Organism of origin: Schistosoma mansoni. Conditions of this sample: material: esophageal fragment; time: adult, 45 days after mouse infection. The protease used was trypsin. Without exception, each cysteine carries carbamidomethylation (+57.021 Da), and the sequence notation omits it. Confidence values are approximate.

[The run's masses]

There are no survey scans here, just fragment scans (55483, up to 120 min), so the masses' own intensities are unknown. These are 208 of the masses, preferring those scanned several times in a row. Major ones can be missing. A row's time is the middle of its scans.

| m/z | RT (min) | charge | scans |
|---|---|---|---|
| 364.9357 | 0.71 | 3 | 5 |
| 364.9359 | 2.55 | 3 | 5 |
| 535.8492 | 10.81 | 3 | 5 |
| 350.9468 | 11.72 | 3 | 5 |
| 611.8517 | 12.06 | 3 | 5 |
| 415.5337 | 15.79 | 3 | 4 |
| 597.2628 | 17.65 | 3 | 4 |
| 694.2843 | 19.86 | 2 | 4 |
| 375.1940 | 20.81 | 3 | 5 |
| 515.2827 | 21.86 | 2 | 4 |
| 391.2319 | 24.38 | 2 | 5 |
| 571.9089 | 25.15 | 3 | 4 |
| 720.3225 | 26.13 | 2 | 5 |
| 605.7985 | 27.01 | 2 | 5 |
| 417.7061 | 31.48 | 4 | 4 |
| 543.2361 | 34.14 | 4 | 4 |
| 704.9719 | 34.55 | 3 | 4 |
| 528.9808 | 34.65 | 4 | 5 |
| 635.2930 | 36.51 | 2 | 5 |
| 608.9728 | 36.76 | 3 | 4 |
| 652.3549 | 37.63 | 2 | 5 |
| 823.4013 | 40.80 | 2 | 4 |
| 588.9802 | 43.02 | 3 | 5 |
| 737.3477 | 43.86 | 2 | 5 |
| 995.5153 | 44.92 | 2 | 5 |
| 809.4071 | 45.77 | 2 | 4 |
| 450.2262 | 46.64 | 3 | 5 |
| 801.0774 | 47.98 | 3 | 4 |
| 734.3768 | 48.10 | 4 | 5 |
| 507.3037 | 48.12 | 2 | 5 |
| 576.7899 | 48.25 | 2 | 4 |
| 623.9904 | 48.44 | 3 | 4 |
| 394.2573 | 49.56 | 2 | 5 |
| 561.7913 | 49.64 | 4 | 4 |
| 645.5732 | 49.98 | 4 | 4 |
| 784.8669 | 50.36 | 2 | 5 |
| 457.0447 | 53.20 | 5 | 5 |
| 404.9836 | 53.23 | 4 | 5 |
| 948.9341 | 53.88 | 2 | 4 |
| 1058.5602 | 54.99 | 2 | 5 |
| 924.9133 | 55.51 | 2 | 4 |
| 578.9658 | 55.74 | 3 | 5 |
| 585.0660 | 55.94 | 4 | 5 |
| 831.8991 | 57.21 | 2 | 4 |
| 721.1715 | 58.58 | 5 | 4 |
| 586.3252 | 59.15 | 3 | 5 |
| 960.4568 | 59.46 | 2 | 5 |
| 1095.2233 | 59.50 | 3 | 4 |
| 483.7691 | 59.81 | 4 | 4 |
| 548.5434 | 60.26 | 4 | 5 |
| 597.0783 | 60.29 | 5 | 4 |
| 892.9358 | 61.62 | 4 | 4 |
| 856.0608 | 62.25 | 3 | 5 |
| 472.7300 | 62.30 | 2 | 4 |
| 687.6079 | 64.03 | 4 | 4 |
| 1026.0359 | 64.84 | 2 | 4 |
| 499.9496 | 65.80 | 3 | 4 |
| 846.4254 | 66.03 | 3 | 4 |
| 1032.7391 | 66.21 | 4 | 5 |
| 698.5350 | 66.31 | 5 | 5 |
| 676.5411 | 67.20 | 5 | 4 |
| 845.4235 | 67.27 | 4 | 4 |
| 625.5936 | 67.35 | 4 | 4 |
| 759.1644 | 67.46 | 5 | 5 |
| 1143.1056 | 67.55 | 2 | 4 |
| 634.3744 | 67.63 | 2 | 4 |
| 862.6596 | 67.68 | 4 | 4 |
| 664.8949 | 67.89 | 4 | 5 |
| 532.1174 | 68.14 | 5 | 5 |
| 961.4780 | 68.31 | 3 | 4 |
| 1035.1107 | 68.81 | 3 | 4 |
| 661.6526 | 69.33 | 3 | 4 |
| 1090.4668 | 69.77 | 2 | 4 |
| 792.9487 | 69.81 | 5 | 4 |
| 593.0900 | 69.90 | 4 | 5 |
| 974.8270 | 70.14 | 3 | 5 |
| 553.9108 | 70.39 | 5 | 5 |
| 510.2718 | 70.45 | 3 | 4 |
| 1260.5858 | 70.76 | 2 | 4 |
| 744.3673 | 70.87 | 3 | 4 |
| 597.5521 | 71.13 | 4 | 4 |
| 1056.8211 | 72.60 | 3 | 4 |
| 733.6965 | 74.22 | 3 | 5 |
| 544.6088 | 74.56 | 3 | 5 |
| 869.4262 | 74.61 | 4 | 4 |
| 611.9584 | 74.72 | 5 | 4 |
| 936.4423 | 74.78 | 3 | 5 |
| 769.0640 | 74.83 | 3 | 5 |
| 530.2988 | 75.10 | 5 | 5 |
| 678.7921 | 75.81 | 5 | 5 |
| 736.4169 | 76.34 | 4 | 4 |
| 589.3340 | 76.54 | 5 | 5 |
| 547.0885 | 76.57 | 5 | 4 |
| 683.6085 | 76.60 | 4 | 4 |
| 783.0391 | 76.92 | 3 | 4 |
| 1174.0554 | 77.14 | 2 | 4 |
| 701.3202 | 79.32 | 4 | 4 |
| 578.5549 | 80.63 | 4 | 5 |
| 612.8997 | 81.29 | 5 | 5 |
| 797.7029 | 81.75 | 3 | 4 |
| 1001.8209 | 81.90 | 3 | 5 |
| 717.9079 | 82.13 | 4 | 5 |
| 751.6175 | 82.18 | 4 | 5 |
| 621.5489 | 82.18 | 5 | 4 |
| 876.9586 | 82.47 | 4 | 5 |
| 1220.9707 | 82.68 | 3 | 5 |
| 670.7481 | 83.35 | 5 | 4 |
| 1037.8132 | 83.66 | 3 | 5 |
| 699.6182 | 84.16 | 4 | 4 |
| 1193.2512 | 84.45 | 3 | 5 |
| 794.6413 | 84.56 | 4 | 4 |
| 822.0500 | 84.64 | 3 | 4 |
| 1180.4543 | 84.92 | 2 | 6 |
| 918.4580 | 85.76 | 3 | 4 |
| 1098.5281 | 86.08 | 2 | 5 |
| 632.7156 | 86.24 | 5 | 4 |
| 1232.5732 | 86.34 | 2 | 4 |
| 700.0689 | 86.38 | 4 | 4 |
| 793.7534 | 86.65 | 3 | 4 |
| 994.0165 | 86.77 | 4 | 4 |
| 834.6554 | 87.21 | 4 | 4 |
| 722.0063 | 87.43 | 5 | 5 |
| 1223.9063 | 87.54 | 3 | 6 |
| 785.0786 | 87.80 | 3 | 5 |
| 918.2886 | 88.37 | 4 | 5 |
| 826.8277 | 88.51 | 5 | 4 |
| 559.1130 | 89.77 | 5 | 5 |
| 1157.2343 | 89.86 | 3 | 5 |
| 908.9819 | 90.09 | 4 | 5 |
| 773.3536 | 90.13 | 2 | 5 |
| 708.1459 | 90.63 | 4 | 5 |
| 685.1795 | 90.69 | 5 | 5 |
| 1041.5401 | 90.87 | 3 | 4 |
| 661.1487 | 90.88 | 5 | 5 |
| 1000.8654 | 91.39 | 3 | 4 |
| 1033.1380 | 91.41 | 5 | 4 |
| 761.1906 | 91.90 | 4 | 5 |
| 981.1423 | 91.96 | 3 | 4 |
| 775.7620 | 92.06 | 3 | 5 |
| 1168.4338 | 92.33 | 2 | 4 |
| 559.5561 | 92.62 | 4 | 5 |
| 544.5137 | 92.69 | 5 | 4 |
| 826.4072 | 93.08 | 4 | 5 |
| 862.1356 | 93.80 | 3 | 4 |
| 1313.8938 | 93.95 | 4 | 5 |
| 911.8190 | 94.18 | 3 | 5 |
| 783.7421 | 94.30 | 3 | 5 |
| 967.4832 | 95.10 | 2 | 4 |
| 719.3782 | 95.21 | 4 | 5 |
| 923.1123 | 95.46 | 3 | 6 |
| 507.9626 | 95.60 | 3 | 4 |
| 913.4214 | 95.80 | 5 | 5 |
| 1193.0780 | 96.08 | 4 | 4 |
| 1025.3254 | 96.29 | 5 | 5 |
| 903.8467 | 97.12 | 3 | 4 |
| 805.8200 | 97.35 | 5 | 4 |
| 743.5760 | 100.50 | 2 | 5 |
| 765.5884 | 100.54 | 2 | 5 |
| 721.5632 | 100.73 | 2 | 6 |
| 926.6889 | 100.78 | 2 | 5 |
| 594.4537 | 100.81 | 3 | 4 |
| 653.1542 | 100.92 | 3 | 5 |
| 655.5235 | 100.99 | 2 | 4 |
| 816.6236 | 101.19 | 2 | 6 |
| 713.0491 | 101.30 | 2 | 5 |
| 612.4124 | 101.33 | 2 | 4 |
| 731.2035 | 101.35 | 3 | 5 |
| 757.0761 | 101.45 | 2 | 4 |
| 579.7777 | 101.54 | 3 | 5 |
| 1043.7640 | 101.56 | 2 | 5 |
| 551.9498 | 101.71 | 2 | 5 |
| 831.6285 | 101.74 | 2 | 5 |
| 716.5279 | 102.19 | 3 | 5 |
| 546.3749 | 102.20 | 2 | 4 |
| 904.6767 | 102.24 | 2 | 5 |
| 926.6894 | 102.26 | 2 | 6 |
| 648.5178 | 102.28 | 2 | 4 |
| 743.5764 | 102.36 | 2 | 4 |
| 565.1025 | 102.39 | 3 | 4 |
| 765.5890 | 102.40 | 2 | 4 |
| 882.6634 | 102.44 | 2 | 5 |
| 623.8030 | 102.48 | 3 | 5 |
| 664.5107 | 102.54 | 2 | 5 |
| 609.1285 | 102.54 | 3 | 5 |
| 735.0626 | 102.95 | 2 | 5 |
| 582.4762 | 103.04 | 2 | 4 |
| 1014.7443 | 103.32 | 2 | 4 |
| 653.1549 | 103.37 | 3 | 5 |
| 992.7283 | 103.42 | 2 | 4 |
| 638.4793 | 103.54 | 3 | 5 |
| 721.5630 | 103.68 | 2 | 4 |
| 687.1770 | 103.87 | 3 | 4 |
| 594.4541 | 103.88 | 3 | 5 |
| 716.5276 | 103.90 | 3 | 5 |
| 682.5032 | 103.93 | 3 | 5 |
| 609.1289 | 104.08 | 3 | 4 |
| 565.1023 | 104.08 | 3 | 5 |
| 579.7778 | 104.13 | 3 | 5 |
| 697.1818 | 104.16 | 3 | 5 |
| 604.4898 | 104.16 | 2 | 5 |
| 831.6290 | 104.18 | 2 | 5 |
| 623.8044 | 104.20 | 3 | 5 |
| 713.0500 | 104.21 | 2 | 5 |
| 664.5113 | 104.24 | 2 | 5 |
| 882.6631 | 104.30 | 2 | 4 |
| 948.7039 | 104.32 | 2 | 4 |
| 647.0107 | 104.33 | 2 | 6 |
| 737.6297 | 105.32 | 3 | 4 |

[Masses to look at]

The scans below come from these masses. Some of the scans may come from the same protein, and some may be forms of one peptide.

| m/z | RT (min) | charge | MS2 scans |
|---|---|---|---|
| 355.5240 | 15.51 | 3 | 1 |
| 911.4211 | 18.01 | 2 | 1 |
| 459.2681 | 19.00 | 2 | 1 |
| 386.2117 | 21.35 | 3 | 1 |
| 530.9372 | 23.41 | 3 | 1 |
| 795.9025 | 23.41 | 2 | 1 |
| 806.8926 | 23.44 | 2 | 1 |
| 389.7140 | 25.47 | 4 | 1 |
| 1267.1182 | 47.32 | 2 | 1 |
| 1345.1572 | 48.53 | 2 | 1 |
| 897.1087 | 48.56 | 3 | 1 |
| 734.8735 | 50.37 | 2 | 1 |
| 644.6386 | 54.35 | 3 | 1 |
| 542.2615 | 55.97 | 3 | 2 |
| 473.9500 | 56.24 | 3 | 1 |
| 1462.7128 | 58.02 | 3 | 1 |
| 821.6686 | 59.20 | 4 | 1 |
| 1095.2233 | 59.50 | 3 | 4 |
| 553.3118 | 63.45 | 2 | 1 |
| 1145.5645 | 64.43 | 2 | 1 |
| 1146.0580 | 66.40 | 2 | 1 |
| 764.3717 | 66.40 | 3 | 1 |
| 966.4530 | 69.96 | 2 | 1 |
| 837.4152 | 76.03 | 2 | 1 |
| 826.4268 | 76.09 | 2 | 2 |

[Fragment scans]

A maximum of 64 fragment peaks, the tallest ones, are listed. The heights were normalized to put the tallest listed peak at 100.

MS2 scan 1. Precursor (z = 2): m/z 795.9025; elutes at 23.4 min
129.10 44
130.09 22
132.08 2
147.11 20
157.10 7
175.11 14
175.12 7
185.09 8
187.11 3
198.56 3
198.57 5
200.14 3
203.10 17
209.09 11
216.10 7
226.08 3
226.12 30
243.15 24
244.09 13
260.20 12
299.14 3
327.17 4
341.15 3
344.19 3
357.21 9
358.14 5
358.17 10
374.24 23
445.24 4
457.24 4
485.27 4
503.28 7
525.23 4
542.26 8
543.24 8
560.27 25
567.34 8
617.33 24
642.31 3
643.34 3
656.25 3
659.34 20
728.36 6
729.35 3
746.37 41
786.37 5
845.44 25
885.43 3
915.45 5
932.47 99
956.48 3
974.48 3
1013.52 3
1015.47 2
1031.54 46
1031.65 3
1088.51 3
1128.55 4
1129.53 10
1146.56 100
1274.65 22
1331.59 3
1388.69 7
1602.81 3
Best hit: TTNKDVSVENENLK 99%
From: LLGL domain-containing protein (A0A5K4FD99)
Fragment ions:
129.10: y1-H2O
130.09: y1-NH3
147.11: y1
175.11: a2
185.09: b2-H2O
187.11: int(VS)
203.10: b2
216.10: int(TN)
226.08: int(EN-H2O)
243.15: int(NK)
244.09: int(EN)
260.20: y2
299.14: b3-H2O
344.19: int(TNK)
357.21: y3-NH3
358.14: int(NEN)
358.17: int(NKD)
374.24: y3
445.24: b4
457.24: int(NKDV)
485.27: y4-H2O
503.28: y4
542.26: b5-H2O
543.24: b5-NH3
560.27: b5
617.33: y5
642.31: b6-NH3
659.34: b6
728.36: b7-H2O
729.35: b7-NH3
746.37: b7
845.44: b8
915.45: y8-NH3
932.47: y8
974.48: b9
1013.52: y9-H2O
1031.54: y9
1128.55: y10-H2O
1129.53: y10-NH3
1146.56: y10
1274.65: y11
1331.59: b12
1388.69: y12

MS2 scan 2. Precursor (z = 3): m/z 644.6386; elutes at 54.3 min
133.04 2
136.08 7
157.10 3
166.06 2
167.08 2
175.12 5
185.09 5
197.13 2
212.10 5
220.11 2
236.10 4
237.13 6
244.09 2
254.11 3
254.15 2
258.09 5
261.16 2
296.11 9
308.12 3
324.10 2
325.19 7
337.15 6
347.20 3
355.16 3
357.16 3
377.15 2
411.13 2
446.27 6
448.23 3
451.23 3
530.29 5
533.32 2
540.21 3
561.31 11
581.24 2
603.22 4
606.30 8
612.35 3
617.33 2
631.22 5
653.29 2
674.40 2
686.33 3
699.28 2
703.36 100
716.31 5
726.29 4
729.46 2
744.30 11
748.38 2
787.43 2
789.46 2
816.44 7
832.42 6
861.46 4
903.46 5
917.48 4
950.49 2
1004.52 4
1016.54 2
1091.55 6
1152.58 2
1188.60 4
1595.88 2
Best hit: CYSGYLPSSTLPCVATR 99%
From: LLGL domain-containing protein (A0A5K4FD99)
Fragment ions:
133.04: a1
136.08: immonium Y
157.10: int(PS-CO)
167.08: int(PS-H2O)
175.12: y1
185.09: int(PS)
258.09: int(PC)
296.11: a2
308.12: int(YSG)
324.10: b2
347.20: y3
357.16: int(PCV)
411.13: b3
446.27: y4
603.22: a5
606.30: y5
631.22: b5
686.33: y6-NH3
703.36: y6
716.31: a6
726.29: b6-H2O
744.30: b6
816.44: y7
917.48: y8
1004.52: y9
1091.55: y10
1188.60: y11
Probably mixed in: VHPNLIADQIEMNHNQLHYYGLSPTANK [z=5] - b2 237.13, y2 261.16, b4 448.23, y5 530.29, b5 561.31, y6 617.33, b6 674.40, y8 787.43, y9 950.49

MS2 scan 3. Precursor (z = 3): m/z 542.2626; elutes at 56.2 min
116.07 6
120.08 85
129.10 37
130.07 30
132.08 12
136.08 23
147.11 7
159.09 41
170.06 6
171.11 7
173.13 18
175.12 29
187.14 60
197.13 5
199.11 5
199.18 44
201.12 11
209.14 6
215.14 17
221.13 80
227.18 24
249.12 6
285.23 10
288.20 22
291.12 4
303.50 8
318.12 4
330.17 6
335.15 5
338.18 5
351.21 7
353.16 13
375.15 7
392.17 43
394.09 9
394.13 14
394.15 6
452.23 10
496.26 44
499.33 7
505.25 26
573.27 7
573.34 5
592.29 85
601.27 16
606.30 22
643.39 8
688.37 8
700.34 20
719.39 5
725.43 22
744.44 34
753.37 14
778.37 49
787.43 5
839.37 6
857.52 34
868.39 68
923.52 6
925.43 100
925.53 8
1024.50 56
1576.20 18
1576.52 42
Best hit: TFNTHVFWSIGCR 99%
From: LLGL domain-containing protein (A0A5K4FD99)
Fragment ions:
120.08: immonium F
159.09: immonium W
171.11: int(IG)
173.13: int(SI-CO)
175.12: y1
201.12: int(SI)
221.13: a2
249.12: b2
318.12: y2-NH3
335.15: y2
338.18: int(THV)
353.16: int(NTH)
375.15: y3-NH3
392.17: y3
452.23: int(NTHV)
505.25: y4
573.27: a5
592.29: y5
601.27: b5
700.34: b6
778.37: y6
925.43: y7
1024.50: y8

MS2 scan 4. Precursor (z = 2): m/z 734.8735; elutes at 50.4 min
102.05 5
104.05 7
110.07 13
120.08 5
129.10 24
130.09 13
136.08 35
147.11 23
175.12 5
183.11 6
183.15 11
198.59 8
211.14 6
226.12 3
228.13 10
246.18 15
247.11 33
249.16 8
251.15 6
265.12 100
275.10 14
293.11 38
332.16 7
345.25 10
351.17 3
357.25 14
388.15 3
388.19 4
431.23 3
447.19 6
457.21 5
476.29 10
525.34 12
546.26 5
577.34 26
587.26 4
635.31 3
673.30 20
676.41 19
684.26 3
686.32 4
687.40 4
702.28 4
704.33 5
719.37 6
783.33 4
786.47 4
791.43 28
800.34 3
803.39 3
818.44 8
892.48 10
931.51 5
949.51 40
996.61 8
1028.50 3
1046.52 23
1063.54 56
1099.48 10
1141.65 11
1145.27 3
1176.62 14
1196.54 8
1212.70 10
Best hit: EYLNGTDVTMVVK 99%
From: LLGL domain-containing protein (A0A5K4FD99)
Fragment ions:
102.05: a1
104.05: immonium M
129.10: y1-H2O
130.09: y1-NH3
136.08: immonium Y
147.11: y1
228.13: int(LN)
246.18: y2
265.12: a2
275.10: b2-H2O
293.11: b2
332.16: int(VTM)
345.25: y3
388.15: int(NGTD)
388.19: b3-H2O
431.23: int(VTMV)
447.19: int(DVTM)
476.29: y4
577.34: y5
676.41: y6
791.43: y7
892.48: y8
949.51: y9
1046.52: y10-NH3
1063.54: y10
1176.62: y11

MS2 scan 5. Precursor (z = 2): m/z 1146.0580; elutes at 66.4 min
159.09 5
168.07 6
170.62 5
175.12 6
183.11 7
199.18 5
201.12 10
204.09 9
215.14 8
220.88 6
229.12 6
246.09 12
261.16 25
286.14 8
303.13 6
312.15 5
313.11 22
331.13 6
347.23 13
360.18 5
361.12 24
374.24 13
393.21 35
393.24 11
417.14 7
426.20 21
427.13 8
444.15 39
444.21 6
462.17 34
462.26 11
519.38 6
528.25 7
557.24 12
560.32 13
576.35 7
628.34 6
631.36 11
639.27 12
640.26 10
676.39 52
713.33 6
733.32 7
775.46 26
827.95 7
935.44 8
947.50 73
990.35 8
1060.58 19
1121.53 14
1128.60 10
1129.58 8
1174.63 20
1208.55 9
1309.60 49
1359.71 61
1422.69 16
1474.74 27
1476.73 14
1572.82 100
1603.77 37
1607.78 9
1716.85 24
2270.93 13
Best hit: MNDTILEN[Deamidated]GQNIGDVTLDSIK 99%
From: LLGL domain-containing protein (A0A5K4FD99)
Fragment ions:
183.11: int(VT-H2O)
201.12: int(VT)
215.14: int(TI)
229.12: int(LD)
246.09: b2
286.14: int(IGD)
313.11: int(NDT-H2O)
331.13: int(NDT)
347.23: y3
361.12: b3
444.15: b4-H2O
444.21: int(NDTI)
462.17: b4
462.26: y4
557.24: b5-H2O
676.39: y6
775.46: y7
947.50: y9
1060.58: y10
1174.63: y11
1359.71: y13
1474.74: y14
1603.77: y15
1716.85: y16

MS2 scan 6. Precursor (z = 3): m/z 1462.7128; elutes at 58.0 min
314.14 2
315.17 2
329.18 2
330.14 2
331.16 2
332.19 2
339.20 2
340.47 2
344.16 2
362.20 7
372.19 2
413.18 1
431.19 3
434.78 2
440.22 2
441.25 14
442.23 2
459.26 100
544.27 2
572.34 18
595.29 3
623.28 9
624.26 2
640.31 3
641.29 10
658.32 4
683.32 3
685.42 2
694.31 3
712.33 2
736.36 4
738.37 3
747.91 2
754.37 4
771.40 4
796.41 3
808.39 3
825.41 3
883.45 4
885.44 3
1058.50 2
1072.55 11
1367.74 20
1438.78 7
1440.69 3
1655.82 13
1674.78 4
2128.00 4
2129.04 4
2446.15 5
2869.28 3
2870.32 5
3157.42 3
Best hit: ISNQTNLASEPLQSTENITTDEKTN[Deamidated]GCAPVVEEEIIPTNK 85%
From: LLGL domain-containing protein (A0A5K4FD99)
Fragment ions:
314.14: int(SEP)
315.17: b3
329.18: int(TNL)
330.14: int(SNQ)
339.20: int(PLQ)
344.16: int(NQT)
362.20: y3
431.19: int(SNQT)
441.25: y4-H2O
442.23: y4-NH3
459.26: y4
544.27: b5
572.34: y5
640.31: b6-H2O
641.29: b6-NH3
658.32: b6
683.32: int(PVVEEE)
685.42: y6
754.37: b7-NH3
771.40: b7
825.41: b8-NH3
1058.50: b10
1072.55: y9
1367.74: y12
1438.78: y13
1655.82: y15
2128.00: y39-H2O(2+)
2129.04: y19
2446.15: y22

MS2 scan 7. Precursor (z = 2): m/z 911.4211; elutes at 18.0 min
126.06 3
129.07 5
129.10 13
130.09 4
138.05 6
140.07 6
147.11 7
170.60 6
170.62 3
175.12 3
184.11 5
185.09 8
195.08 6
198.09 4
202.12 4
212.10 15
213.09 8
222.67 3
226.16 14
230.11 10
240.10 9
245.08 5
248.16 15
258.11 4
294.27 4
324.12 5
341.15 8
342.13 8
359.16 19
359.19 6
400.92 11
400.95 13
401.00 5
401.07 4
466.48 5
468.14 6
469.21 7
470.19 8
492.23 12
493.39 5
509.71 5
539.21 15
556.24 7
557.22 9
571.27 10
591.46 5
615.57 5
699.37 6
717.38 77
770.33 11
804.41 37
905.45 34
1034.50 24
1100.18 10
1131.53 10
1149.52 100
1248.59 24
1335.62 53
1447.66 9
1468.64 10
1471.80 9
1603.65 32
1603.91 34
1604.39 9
Best hit: QTEQSVDETSPKDETK 99%
From: LLGL domain-containing protein (A0A5K4FD99)
Fragment ions:
129.10: y1-H2O
130.09: y1-NH3
147.11: y1
185.09: int(SP)
202.12: a2
212.10: b2-H2O
213.09: b2-NH3
226.16: int(PK)
230.11: b2
240.10: int(EQ-H2O)
245.08: int(DE)
248.16: y2
258.11: int(EQ)
341.15: b3-H2O
342.13: b3-NH3
359.16: b3
359.19: y3-H2O
469.21: b4-H2O
470.19: b4-NH3
492.23: y4
556.24: b5-H2O
557.22: b5-NH3
571.27: int(PKDET)
699.37: y6-H2O
717.38: y6
770.33: b7-H2O
804.41: y7
905.45: y8
1034.50: y9
1131.53: y10-H2O
1149.52: y10
1248.59: y11
1335.62: y12

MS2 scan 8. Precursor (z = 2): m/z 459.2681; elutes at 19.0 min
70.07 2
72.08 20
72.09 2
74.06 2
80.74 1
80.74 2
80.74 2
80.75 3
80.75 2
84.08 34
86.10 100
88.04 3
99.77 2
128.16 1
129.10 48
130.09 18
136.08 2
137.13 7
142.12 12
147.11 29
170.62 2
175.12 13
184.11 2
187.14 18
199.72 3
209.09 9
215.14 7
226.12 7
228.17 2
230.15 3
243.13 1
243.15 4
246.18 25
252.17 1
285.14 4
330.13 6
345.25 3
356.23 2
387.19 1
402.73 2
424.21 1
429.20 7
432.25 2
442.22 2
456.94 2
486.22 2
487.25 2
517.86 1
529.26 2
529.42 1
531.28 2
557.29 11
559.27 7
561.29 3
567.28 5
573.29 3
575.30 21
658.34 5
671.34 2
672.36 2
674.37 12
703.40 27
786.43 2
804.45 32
Best hit: ITKDDVVK 99%
From: LLGL domain-containing protein (A0A5K4FD99)
Fragment ions:
72.08: immonium V
74.06: immonium T
84.08: immonium K-NH3
86.10: immonium L/I
88.04: immonium D
129.10: y1-H2O
130.09: y1-NH3
147.11: y1
187.14: a2
215.14: b2
228.17: y2-H2O
230.15: int(TK)
246.18: y2
330.13: int(DDV)
345.25: y3
402.73: y7(2+)
429.20: int(DDVV)
557.29: y5-H2O
573.29: b5
575.30: y5
672.36: b6
703.40: y6
786.43: y7-H2O
804.45: y7

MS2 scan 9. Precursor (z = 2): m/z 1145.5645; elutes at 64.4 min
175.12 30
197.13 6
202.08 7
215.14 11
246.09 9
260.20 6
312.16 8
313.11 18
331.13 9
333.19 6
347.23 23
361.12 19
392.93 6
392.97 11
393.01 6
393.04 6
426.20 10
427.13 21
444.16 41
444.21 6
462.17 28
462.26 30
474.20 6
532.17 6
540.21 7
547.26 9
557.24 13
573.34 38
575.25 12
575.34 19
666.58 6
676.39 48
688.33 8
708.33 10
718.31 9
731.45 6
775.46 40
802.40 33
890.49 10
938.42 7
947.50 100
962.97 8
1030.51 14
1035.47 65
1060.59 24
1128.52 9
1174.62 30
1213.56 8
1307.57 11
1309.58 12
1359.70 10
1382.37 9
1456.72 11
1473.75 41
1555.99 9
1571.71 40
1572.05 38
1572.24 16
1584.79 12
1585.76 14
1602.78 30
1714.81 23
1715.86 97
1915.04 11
Relative to scan 5, this peptide measures about 0.99 Da lighter. Recurring here: that scan's y3, y4, y6, y7, y9, y10, y11 and y13. Moved by the same mass: that scan's y14 to 1473.75, y15 to 1602.78, y16 to 1715.86.
Best hit: MNDTILENGQNIGDVTLDSIK 99%
From: LLGL domain-containing protein (A0A5K4FD99)
Fragment ions:
197.13: int(TI-H2O)
215.14: int(TI)
246.09: b2
260.20: y2
313.11: int(NDT-H2O)
331.13: int(NDT)
347.23: y3
361.12: b3
444.16: b4-H2O
462.17: b4
462.26: y4
547.26: a5
557.24: b5-H2O
575.25: b5
575.34: y5
676.39: y6
688.33: b6
775.46: y7
890.49: y8
947.50: y9
1060.59: y10
1174.62: y11
1359.70: y13
1456.72: y14-NH3
1473.75: y14
1584.79: y15-H2O
1585.76: y15-NH3
1602.78: y15
1715.86: y16

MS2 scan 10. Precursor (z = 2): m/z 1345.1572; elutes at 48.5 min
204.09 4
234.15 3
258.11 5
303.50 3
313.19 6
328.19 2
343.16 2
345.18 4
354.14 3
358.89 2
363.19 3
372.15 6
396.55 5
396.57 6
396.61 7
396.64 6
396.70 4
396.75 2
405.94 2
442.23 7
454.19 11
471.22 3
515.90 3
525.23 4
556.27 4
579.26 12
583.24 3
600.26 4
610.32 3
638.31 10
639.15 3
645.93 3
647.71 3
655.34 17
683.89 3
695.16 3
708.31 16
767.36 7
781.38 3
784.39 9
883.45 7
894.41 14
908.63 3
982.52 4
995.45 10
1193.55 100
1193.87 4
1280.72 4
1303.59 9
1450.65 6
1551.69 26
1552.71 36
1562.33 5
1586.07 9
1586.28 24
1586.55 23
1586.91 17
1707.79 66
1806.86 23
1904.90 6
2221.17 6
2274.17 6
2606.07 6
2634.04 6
Best hit: AIQENVEVVGVTEQPTTSVESEESK 99%
From: LLGL domain-containing protein (A0A5K4FD99)
Fragment ions:
234.15: y2
258.11: int(QE)
313.19: b3
328.19: int(VEV)
343.16: int(ENV)
345.18: y3-H2O
354.14: int(QEN-H2O)
363.19: y3
372.15: int(QEN)
442.23: b4
471.22: int(QENV)
556.27: b5
579.26: y5
638.31: b6-NH3
655.34: b6
708.31: y6
767.36: b7-NH3
784.39: b7
883.45: b8
894.41: y8
982.52: b9
995.45: y9
1193.55: y11
1303.59: y12-H2O
1450.65: y13
1551.69: y14
1707.79: y16
1806.86: y17

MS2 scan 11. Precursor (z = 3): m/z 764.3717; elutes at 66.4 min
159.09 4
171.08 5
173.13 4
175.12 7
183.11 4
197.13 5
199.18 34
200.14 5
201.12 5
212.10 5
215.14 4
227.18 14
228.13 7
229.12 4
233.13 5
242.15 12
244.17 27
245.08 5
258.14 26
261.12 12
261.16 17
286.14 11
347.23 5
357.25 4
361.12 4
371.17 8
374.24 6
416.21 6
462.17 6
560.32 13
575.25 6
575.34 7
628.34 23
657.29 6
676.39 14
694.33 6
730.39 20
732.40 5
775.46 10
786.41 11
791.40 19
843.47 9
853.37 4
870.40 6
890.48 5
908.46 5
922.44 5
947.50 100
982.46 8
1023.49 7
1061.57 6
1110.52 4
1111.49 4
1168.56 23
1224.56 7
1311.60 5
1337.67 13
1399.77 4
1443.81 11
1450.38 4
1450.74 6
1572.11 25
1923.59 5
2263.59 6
Same neutral mass as scan 5, in a different charge state and at about the same time. Shared peaks include that scan's b3, b4, y3, y6, y7 and y9.
Best hit: MNDTILEN[Deamidated]GQNIGDVTLDSIK 70%; or MNDTILENGQN[Deamidated]IGDVTLDSIK 10%
From: LLGL domain-containing protein (A0A5K4FD99)
Fragment ions for the leading candidate:
286.14: int(IGD)
347.23: y3
361.12: b3
462.17: b4
575.25: b5
575.34: y5
676.39: y6
775.46: y7
890.48: y8
947.50: y9

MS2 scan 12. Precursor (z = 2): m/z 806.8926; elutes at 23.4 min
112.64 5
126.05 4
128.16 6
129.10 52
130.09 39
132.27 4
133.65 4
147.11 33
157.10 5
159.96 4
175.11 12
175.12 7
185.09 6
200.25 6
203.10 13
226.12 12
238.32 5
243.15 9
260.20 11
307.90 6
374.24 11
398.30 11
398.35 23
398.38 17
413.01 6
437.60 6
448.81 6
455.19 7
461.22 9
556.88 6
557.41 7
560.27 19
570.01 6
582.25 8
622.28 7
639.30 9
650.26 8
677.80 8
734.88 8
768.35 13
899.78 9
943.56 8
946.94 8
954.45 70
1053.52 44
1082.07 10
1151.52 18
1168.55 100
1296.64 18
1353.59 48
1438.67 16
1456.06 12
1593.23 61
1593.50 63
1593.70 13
Compared with scan 1, the neutral mass is about 21.98 Da heavier. Shared peaks include scan 1's b2, b5, y1, y2 and y3. Moved by the same mass: that scan's b12 to 1353.59, y5 to 639.30, y8 to 954.45, y9 to 1053.52, y10 to 1168.55.
Best hit: TTNKDVSVENENLK with a sodium ion in place of a proton (+21.982 Da) (unlocalised) 90%
From: LLGL domain-containing protein (A0A5K4FD99)
Fragment ions:
129.10: y1-H2O
130.09: y1-NH3
147.11: y1
175.11: a2
185.09: b2-H2O
203.10: b2
243.15: int(NK)
260.20: y2
374.24: y3
560.27: b5
622.28: y5-NH3
639.30: y5
768.35: y6
954.45: y8
1053.52: y9
1151.52: y10-NH3
1168.55: y10
1296.64: y11
1353.59: b12

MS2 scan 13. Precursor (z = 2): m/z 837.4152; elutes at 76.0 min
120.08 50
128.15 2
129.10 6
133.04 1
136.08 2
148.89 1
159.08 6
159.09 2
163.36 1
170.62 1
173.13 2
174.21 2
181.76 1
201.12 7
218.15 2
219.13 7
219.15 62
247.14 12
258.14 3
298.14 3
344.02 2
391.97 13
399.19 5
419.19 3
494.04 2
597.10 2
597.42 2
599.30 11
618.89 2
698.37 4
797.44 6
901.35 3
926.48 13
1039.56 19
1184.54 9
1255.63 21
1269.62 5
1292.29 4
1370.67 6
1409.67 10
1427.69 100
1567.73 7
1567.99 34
Best hit: none found

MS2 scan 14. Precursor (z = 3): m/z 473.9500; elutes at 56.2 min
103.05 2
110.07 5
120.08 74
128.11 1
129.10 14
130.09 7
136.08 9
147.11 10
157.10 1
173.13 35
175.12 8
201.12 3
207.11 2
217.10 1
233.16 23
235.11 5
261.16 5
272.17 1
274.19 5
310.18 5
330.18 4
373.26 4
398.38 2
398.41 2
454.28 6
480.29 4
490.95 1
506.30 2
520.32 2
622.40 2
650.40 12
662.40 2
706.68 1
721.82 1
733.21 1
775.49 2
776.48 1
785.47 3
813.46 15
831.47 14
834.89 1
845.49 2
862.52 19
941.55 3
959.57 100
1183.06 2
Best hit: LFSIPSLRPVYK 99%
From: LLGL domain-containing protein (A0A5K4FD99)
Fragment ions:
120.08: immonium F
129.10: y1-H2O
130.09: y1-NH3
136.08: immonium Y
147.11: y1
173.13: int(SI-CO)
201.12: int(SI)
207.11: int(FS-CO)
217.10: int(FS-H2O)
233.16: a2
235.11: int(FS)
261.16: b2
310.18: y2
330.18: b3-H2O
454.28: int(PSLR)
480.29: y8(2+)
506.30: y4
650.40: int(PSLRPV)
662.40: y5
775.49: y6
845.49: y7-NH3
862.52: y7
941.55: y8-H2O
959.57: y8

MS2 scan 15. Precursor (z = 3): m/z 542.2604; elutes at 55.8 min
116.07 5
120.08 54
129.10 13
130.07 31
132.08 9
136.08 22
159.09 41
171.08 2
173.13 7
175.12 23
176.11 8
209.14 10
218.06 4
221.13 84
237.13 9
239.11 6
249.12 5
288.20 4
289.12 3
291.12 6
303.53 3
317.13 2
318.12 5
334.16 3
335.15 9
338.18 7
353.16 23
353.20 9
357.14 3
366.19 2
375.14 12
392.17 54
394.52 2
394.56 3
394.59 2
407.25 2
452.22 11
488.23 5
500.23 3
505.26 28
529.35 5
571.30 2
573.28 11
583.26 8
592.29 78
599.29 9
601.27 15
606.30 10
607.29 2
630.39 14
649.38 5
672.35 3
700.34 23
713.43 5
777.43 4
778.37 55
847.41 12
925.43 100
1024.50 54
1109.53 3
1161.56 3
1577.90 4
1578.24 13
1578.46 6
The same precursor as scan 3 and at about the same time. The peaks in common include that scan's y1, y2, y3, y4, y5, y6, y7 and y8.
Best hit: TFNTHVFWSIGCR 99%
From: LLGL domain-containing protein (A0A5K4FD99)
Fragment ions:
120.08: immonium F
159.09: immonium W
175.12: y1
209.14: int(HV-CO)
218.06: int(GC)
221.13: a2
237.13: int(HV)
239.11: int(TH)
249.12: b2
318.12: y2-NH3
334.16: int(FW)
335.15: y2
338.18: int(THV)
353.16: int(NTH)
375.14: y3-NH3
392.17: y3
452.22: int(NTHV)
488.23: y4-NH3
500.23: int(FNTH)
505.26: y4
573.28: a5
583.26: b5-H2O
592.29: y5
601.27: b5
672.35: a6
700.34: b6
778.37: y6
847.41: b7
925.43: y7
1024.50: y8
1161.56: y9

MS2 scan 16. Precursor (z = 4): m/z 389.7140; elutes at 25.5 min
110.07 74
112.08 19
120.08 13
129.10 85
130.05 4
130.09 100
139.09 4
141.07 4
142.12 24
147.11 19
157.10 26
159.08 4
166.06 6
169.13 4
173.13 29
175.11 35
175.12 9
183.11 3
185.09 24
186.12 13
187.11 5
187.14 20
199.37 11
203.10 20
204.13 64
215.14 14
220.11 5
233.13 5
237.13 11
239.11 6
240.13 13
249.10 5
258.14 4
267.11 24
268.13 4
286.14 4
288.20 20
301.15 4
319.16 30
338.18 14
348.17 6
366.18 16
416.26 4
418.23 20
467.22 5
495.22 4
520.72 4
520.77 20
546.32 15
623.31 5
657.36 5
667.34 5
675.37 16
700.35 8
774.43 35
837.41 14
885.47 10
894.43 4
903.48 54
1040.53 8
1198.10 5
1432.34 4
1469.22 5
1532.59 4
Best hit: ITTTVHEVEKVDGK 99%
From: LLGL domain-containing protein (A0A5K4FD99)
Fragment ions:
110.07: immonium H
129.10: y1-H2O
130.09: y1-NH3
147.11: y1
175.11: int(TT-CO)
185.09: int(TT-H2O)
186.12: y2-H2O
187.11: y2-NH3
187.14: a2
203.10: int(TT)
204.13: y2
215.14: b2
237.13: int(VH)
239.11: int(HE-CO)
240.13: int(EK-H2O)
249.10: int(HE-H2O)
258.14: int(EK)
267.11: int(HE)
301.15: y3-H2O
319.16: y3
338.18: int(TVH)
348.17: int(VHE-H2O)
366.18: int(VHE)
418.23: y4
467.22: int(TVHE)
495.22: int(HEVE)
520.77: y9(2+)
546.32: y5
657.36: y6-H2O
675.37: y6
774.43: y7
885.47: y8-H2O
903.48: y8
1040.53: y9

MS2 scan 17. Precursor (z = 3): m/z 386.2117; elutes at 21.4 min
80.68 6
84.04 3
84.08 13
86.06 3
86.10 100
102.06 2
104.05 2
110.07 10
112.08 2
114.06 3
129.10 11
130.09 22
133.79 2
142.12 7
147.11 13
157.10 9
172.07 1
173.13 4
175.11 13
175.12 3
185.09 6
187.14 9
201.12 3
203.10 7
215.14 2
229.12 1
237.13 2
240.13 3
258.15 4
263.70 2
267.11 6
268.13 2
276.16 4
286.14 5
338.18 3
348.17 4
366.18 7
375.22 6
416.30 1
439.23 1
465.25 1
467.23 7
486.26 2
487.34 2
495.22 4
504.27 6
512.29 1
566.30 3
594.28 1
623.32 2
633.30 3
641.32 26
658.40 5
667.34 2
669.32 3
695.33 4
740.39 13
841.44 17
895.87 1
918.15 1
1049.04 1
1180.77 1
Compared with scan 16, the neutral mass is about 399.21 Da lighter. Recurring here: scan 16's b2 and y1. Shifted by that mass: that scan's y6 to 276.16 (y2 here), y7 to 375.22 (y3 here), y8 to 504.27 (y4 here), y9 to 641.32 (y5 here).
Best hit: ITTTVHEVEK 99%
From: LLGL domain-containing protein (A0A5K4FD99)
Fragment ions:
84.04: immonium E-H2O
84.08: immonium K-NH3
86.10: immonium L/I
102.06: immonium E
110.07: immonium H
129.10: y1-H2O
130.09: y1-NH3
147.11: y1
173.13: int(TV-CO)
175.11: int(TT-CO)
185.09: int(TT-H2O)
187.14: a2
201.12: int(TV)
203.10: int(TT)
215.14: b2
229.12: int(EV)
237.13: int(VH)
258.15: y2-H2O
267.11: int(HE)
276.16: y2
338.18: int(TVH)
348.17: int(VHE-H2O)
366.18: int(VHE)
375.22: y3
439.23: int(TTVH)
465.25: int(VHEV)
467.23: int(TVHE)
486.26: y4-H2O
495.22: int(HEVE)
504.27: y4
623.32: y5-H2O
641.32: y5
740.39: y6
841.44: y7

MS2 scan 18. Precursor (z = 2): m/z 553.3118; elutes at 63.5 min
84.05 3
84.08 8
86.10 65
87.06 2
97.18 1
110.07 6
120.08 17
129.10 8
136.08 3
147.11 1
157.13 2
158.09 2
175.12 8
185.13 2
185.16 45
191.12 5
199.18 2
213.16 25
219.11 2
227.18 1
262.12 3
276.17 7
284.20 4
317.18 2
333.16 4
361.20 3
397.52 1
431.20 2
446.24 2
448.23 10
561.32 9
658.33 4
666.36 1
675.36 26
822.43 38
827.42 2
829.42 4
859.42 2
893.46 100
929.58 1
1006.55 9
Best hit: VLAFNLSWR 99%
From: LLGL domain-containing protein (A0A5K4FD99)
Fragment ions:
86.10: immonium L/I
87.06: immonium N
120.08: immonium F
157.13: int(LA-CO)
158.09: y1-NH3
175.12: y1
185.13: int(LA)
185.16: a2
191.12: int(AF-CO)
213.16: b2
219.11: int(AF)
262.12: int(FN)
284.20: b3
333.16: int(AFN)
361.20: y2
431.20: y3-NH3
446.24: int(LAFN)
448.23: y3
561.32: y4
658.33: y5-NH3
675.36: y5
822.43: y6
893.46: y7
1006.55: y8

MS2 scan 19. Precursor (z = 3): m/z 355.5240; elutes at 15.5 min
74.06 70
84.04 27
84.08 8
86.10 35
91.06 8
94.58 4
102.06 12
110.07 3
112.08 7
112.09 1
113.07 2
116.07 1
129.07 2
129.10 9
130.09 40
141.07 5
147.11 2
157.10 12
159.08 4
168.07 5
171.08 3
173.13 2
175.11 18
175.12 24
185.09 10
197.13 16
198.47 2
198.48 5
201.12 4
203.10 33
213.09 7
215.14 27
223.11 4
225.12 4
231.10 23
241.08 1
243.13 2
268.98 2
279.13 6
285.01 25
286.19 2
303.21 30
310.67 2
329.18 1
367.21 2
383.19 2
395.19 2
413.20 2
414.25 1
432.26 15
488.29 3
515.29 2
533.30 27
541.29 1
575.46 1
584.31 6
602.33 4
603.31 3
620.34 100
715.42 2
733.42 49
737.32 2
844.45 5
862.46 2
Best hit: TTELSTEKR 99%
From: LLGL domain-containing protein (A0A5K4FD99)
Fragment ions:
74.06: a1
84.04: immonium E-H2O
84.08: immonium K-NH3
86.10: immonium L/I
102.06: immonium E
112.09: immonium R-NH3
173.13: int(LS-CO)
175.11: a2
175.12: y1
185.09: b2-H2O
201.12: int(LS)
203.10: b2
213.09: int(TE-H2O)
215.14: int(EL-CO)
225.12: int(EL-H2O)
231.10: int(TE)
243.13: int(EL)
286.19: y2-NH3
303.21: y2
310.67: y5(2+)
367.21: y6(2+)
414.25: y3-H2O
432.26: y3
515.29: y4-H2O
533.30: y4
602.33: y5-H2O
603.31: y5-NH3
620.34: y5
715.42: y6-H2O
733.42: y6
844.45: y7-H2O
862.46: y7

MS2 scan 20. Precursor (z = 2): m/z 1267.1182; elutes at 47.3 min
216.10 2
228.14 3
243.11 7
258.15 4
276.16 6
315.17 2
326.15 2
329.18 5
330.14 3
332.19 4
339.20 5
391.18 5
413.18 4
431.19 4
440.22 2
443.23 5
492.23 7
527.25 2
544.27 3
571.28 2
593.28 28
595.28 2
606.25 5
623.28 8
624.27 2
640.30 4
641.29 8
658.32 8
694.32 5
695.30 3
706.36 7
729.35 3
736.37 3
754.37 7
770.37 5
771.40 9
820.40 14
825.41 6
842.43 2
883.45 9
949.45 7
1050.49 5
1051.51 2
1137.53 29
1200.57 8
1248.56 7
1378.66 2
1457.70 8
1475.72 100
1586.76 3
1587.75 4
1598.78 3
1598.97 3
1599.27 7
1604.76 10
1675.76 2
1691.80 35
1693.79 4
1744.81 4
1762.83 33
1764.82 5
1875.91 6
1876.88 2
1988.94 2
Relative to scan 6, the neutral mass is about 1852.89 Da lighter. Recurring here: scan 6's b3, b5, b6 and b7.
Best hit: ISNQTNLASEPLQSTENITTDEK 99%
From: LLGL domain-containing protein (A0A5K4FD99)
Fragment ions:
216.10: int(TN)
228.14: int(NL)
243.11: int(NQ)
258.15: y2-H2O
276.16: y2
315.17: b3
329.18: int(TNL)
330.14: int(SNQ)
339.20: int(PLQ)
391.18: y3
431.19: int(SNQT)
443.23: b4
492.23: y4
527.25: b5-NH3
544.27: b5
593.28: y5
640.30: b6-H2O
641.29: b6-NH3
658.32: b6
706.36: y6
729.35: y13-H2O(2+)
754.37: b7-NH3
771.40: b7
820.40: y7
825.41: b8-NH3
842.43: b8
949.45: y8
1050.49: y9
1137.53: y10
1248.56: y11-NH3
1378.66: y12
1457.70: y13-H2O
1475.72: y13
1586.76: y14-H2O
1587.75: y14-NH3
1604.76: y14
1691.80: y15
1744.81: y16-H2O
1762.83: y16
1875.91: y17

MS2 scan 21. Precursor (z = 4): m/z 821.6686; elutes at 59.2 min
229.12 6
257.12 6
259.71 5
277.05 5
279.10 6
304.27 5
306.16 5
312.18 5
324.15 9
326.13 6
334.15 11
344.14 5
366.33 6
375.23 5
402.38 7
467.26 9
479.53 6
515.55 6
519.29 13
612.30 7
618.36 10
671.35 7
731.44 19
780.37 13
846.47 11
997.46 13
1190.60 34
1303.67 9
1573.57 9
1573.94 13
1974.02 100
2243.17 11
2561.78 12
Best hit: QQPITDNAEVDVPPEPIHLSQEDIVSSAVR 90%
From: LLGL domain-containing protein (A0A5K4FD99)
Fragment ions:
229.12: int(EV)
257.12: b2
324.15: int(PPE)
326.13: int(EVD-H2O)
344.14: int(EVD)
467.26: b4
519.29: y5
612.30: int(PITDNA)
618.36: y6
671.35: int(PPEPIH)
731.44: y7
846.47: y8
997.46: b9
1190.60: y11
1303.67: y12
1974.02: y18

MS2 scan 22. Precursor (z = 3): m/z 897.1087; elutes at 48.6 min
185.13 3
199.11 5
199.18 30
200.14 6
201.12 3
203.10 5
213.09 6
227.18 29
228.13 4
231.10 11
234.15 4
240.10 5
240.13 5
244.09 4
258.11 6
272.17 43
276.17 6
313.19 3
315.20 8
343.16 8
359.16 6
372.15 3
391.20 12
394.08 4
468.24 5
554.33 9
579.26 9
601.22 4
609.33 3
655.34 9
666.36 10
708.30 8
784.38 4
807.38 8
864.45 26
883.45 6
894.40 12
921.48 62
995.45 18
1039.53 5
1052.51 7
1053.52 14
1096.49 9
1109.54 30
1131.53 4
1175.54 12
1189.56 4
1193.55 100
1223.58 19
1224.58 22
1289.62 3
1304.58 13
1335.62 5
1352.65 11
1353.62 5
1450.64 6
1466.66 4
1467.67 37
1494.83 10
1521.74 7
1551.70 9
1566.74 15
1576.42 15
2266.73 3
Same neutral mass as scan 10, at another charge and at about the same time. The peaks in common include scan 10's y2, y5, y6, y8, y9, y11, y13 and y14.
Best hit: AIQENVEVVGVTEQPTTSVESEESK 99%
From: LLGL domain-containing protein (A0A5K4FD99)
Fragment ions:
185.13: b2
234.15: y2
313.19: b3
343.16: int(ENV)
359.16: int(TEQ)
372.15: int(QEN)
579.26: y5
655.34: b6
708.30: y6
784.38: b7
807.38: y7
883.45: b8
894.40: y8
995.45: y9
1039.53: b10
1096.49: y10
1175.54: y11-H2O
1193.55: y11
1304.58: y12-NH3
1450.64: y13
1551.70: y14

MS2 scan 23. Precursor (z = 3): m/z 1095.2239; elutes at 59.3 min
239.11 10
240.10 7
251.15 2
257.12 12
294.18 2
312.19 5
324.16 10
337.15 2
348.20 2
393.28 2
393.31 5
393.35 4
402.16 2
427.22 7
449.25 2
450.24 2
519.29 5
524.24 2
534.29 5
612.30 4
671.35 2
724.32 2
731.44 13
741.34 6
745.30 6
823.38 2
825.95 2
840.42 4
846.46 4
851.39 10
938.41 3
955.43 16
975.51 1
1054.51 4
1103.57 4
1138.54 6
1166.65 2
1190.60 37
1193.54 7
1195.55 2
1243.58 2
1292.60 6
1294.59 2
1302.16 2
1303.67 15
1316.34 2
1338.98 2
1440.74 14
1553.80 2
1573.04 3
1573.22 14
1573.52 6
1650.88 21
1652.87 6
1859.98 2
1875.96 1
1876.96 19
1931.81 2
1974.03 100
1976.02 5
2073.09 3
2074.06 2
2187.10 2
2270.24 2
Same neutral mass as scan 21, in a different charge state and at about the same time. Shared peaks include scan 21's b2, y5, y7, y8, y11, y12 and y18.
Best hit: QQPITDNAEVDVPPEPIHLSQEDIVSSAVR 90%
From: LLGL domain-containing protein (A0A5K4FD99)
Fragment ions:
239.11: b2-H2O
240.10: b2-NH3
251.15: int(IH)
257.12: b2
294.18: int(VPP)
312.19: int(PIT)
324.16: int(PPE)
337.15: b3-NH3
348.20: int(PIH)
402.16: int(TDNA)
427.22: int(PITD)
449.25: b4-H2O
450.24: b4-NH3
519.29: y5
534.29: int(PPEPI)
612.30: int(PITDNA)
671.35: int(PPEPIH)
731.44: y7
825.95: y15(2+)
846.46: y8
851.39: b8-NH3
975.51: y9
1103.57: y10
1190.60: y11
1193.54: b11-H2O
1292.60: b12-H2O
1303.67: y12
1440.74: y13
1650.88: y15
1876.96: y17
1974.03: y18
2073.09: y19

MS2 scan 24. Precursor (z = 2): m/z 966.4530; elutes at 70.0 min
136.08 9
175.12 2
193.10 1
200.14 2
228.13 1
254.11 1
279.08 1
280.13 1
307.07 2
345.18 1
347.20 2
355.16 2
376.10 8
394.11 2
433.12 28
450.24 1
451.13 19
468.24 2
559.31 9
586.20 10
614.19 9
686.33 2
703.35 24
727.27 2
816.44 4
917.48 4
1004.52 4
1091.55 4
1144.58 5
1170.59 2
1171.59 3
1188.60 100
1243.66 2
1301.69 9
Same neutral mass as scan 2, at another charge, but 16 min later. Shared peaks include scan 2's y1, y3, y6, y7, y8, y9, y10 and y11.
Best hit: CYSGYLPSSTLPCVATR 99%
From: LLGL domain-containing protein (A0A5K4FD99)
Fragment ions:
136.08: immonium Y
175.12: y1
347.20: y3
686.33: y6-NH3
703.35: y6
816.44: y7
917.48: y8
1004.52: y9
1091.55: y10
1170.59: y11-H2O
1171.59: y11-NH3
1188.60: y11
1301.69: y12

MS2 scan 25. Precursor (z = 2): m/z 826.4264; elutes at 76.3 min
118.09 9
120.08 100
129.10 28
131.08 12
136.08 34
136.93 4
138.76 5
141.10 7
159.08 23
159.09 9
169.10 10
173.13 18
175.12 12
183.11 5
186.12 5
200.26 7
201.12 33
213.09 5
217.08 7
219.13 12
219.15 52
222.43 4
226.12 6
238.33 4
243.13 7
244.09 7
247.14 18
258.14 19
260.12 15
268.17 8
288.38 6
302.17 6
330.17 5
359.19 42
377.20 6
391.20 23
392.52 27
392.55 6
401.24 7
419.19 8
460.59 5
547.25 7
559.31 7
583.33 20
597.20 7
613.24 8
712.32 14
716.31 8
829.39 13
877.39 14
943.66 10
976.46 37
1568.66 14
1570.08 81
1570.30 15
Best hit: FVGDSELEVVSITGTV 90%
From: LLGL domain-containing protein (A0A5K4FD99)
Fragment ions:
118.09: y1
120.08: immonium F
131.08: int(TG-CO)
159.08: int(TG)
201.12: y2-H2O
217.08: int(SE)
219.13: y2
219.15: a2
243.13: int(EL)
247.14: b2
258.14: y3-H2O
260.12: int(TGT)
302.17: int(SIT)
330.17: int(SEL)
359.19: y4-H2O
377.20: y4
391.20: a4
401.24: int(VSIT)
419.19: b4
559.31: y6-H2O
877.39: b8
976.46: b9

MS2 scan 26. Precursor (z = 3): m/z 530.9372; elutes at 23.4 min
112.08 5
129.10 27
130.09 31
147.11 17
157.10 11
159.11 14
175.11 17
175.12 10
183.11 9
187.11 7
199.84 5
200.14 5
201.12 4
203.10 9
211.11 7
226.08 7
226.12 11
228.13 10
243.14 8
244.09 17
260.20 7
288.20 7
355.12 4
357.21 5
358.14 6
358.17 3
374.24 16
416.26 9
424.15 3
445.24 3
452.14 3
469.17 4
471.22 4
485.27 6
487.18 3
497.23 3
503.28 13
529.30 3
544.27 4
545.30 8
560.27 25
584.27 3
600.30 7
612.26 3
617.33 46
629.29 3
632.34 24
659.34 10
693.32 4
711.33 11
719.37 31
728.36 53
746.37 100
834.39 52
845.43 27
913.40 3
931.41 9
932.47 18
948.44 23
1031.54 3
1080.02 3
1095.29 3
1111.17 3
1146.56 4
Same neutral mass as scan 1, at another charge and at about the same time. Shared peaks include that scan's y1, y2, y3, y4, y5, y8, y9 and y10.
Best hit: TTNKDVSVENENLK 99%
From: LLGL domain-containing protein (A0A5K4FD99)
Fragment ions:
129.10: y1-H2O
130.09: y1-NH3
147.11: y1
159.11: int(VS-CO)
175.11: a2
187.11: int(VS)
200.14: int(NL-CO)
203.10: b2
226.08: int(EN-H2O)
228.13: int(NL)
243.14: int(NK)
244.09: int(EN)
260.20: y2
357.21: y3-NH3
358.14: int(NEN)
358.17: int(NKD)
374.24: y3
445.24: b4
471.22: int(NENL)
485.27: y4-H2O
487.18: int(ENEN)
503.28: y4
560.27: b5
600.30: y5-NH3
617.33: y5
659.34: b6
728.36: b7-H2O
746.37: b7
845.43: b8
932.47: y8
1031.54: y9
1146.56: y10

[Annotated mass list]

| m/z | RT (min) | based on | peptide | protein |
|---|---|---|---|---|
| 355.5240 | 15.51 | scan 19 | TTELSTEKR | LLGL domain-containing protein (A0A5K4FD99) |
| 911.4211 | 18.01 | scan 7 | QTEQSVDETSPKDETK | LLGL domain-containing protein (A0A5K4FD99) |
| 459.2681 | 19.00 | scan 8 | ITKDDVVK | LLGL domain-containing protein (A0A5K4FD99) |
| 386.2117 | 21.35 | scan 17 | ITTTVHEVEK | LLGL domain-containing protein (A0A5K4FD99) |
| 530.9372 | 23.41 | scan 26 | TTNKDVSVENENLK | LLGL domain-containing protein (A0A5K4FD99) |
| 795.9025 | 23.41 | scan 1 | TTNKDVSVENENLK | LLGL domain-containing protein (A0A5K4FD99) |
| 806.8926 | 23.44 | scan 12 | TTNKDVSVENENLK with a sodium ion in place of a proton (+21.982 Da); the site is not settled | LLGL domain-containing protein (A0A5K4FD99) |
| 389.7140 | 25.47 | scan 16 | ITTTVHEVEKVDGK | LLGL domain-containing protein (A0A5K4FD99) |
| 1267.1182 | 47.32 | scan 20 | ISNQTNLASEPLQSTENITTDEK | LLGL domain-containing protein (A0A5K4FD99) |
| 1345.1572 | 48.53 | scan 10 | AIQENVEVVGVTEQPTTSVESEESK | LLGL domain-containing protein (A0A5K4FD99) |
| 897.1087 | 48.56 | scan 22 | AIQENVEVVGVTEQPTTSVESEESK | LLGL domain-containing protein (A0A5K4FD99) |
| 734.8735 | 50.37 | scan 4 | EYLNGTDVTMVVK | LLGL domain-containing protein (A0A5K4FD99) |
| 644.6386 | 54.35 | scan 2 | CYSGYLPSSTLPCVATR | LLGL domain-containing protein (A0A5K4FD99) |
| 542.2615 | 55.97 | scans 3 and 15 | TFNTHVFWSIGCR | LLGL domain-containing protein (A0A5K4FD99) |
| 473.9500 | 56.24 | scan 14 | LFSIPSLRPVYK | LLGL domain-containing protein (A0A5K4FD99) |
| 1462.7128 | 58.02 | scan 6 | ISNQTNLASEPLQSTENITTDEKTN[Deamidated]GCAPVVEEEIIPTNK | LLGL domain-containing protein (A0A5K4FD99) |
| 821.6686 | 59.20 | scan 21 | QQPITDNAEVDVPPEPIHLSQEDIVSSAVR | LLGL domain-containing protein (A0A5K4FD99) |
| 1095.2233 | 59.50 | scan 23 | QQPITDNAEVDVPPEPIHLSQEDIVSSAVR | LLGL domain-containing protein (A0A5K4FD99) |
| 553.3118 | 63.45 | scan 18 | VLAFNLSWR | LLGL domain-containing protein (A0A5K4FD99) |
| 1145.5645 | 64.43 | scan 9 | MNDTILENGQNIGDVTLDSIK | LLGL domain-containing protein (A0A5K4FD99) |
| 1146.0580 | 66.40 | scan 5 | MNDTILEN[Deamidated]GQNIGDVTLDSIK | LLGL domain-containing protein (A0A5K4FD99) |
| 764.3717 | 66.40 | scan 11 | MNDTILEN[Deamidated]GQNIGDVTLDSIK (uncertain) | LLGL domain-containing protein (A0A5K4FD99) |
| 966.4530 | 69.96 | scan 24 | CYSGYLPSSTLPCVATR | LLGL domain-containing protein (A0A5K4FD99) |
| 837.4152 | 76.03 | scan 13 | unknown | - |
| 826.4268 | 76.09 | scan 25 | FVGDSELEVVSITGTV | LLGL domain-containing protein (A0A5K4FD99) |

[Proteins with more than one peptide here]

- Scans 1, 2, 3, 4, 5, 6, 7, 8, 9, 10, 11, 12, 14, 15, 16, 17, 18, 19, 20, 21, 22, 23, 24, 25 and 26: 17 peptides of LLGL domain-containing protein (A0A5K4FD99). These scans cover residues 891-906, 919-973, 1000-1008, 1110-1121, 1223-1252, 1290-1386 and 1394-1431 of its 1431 residues.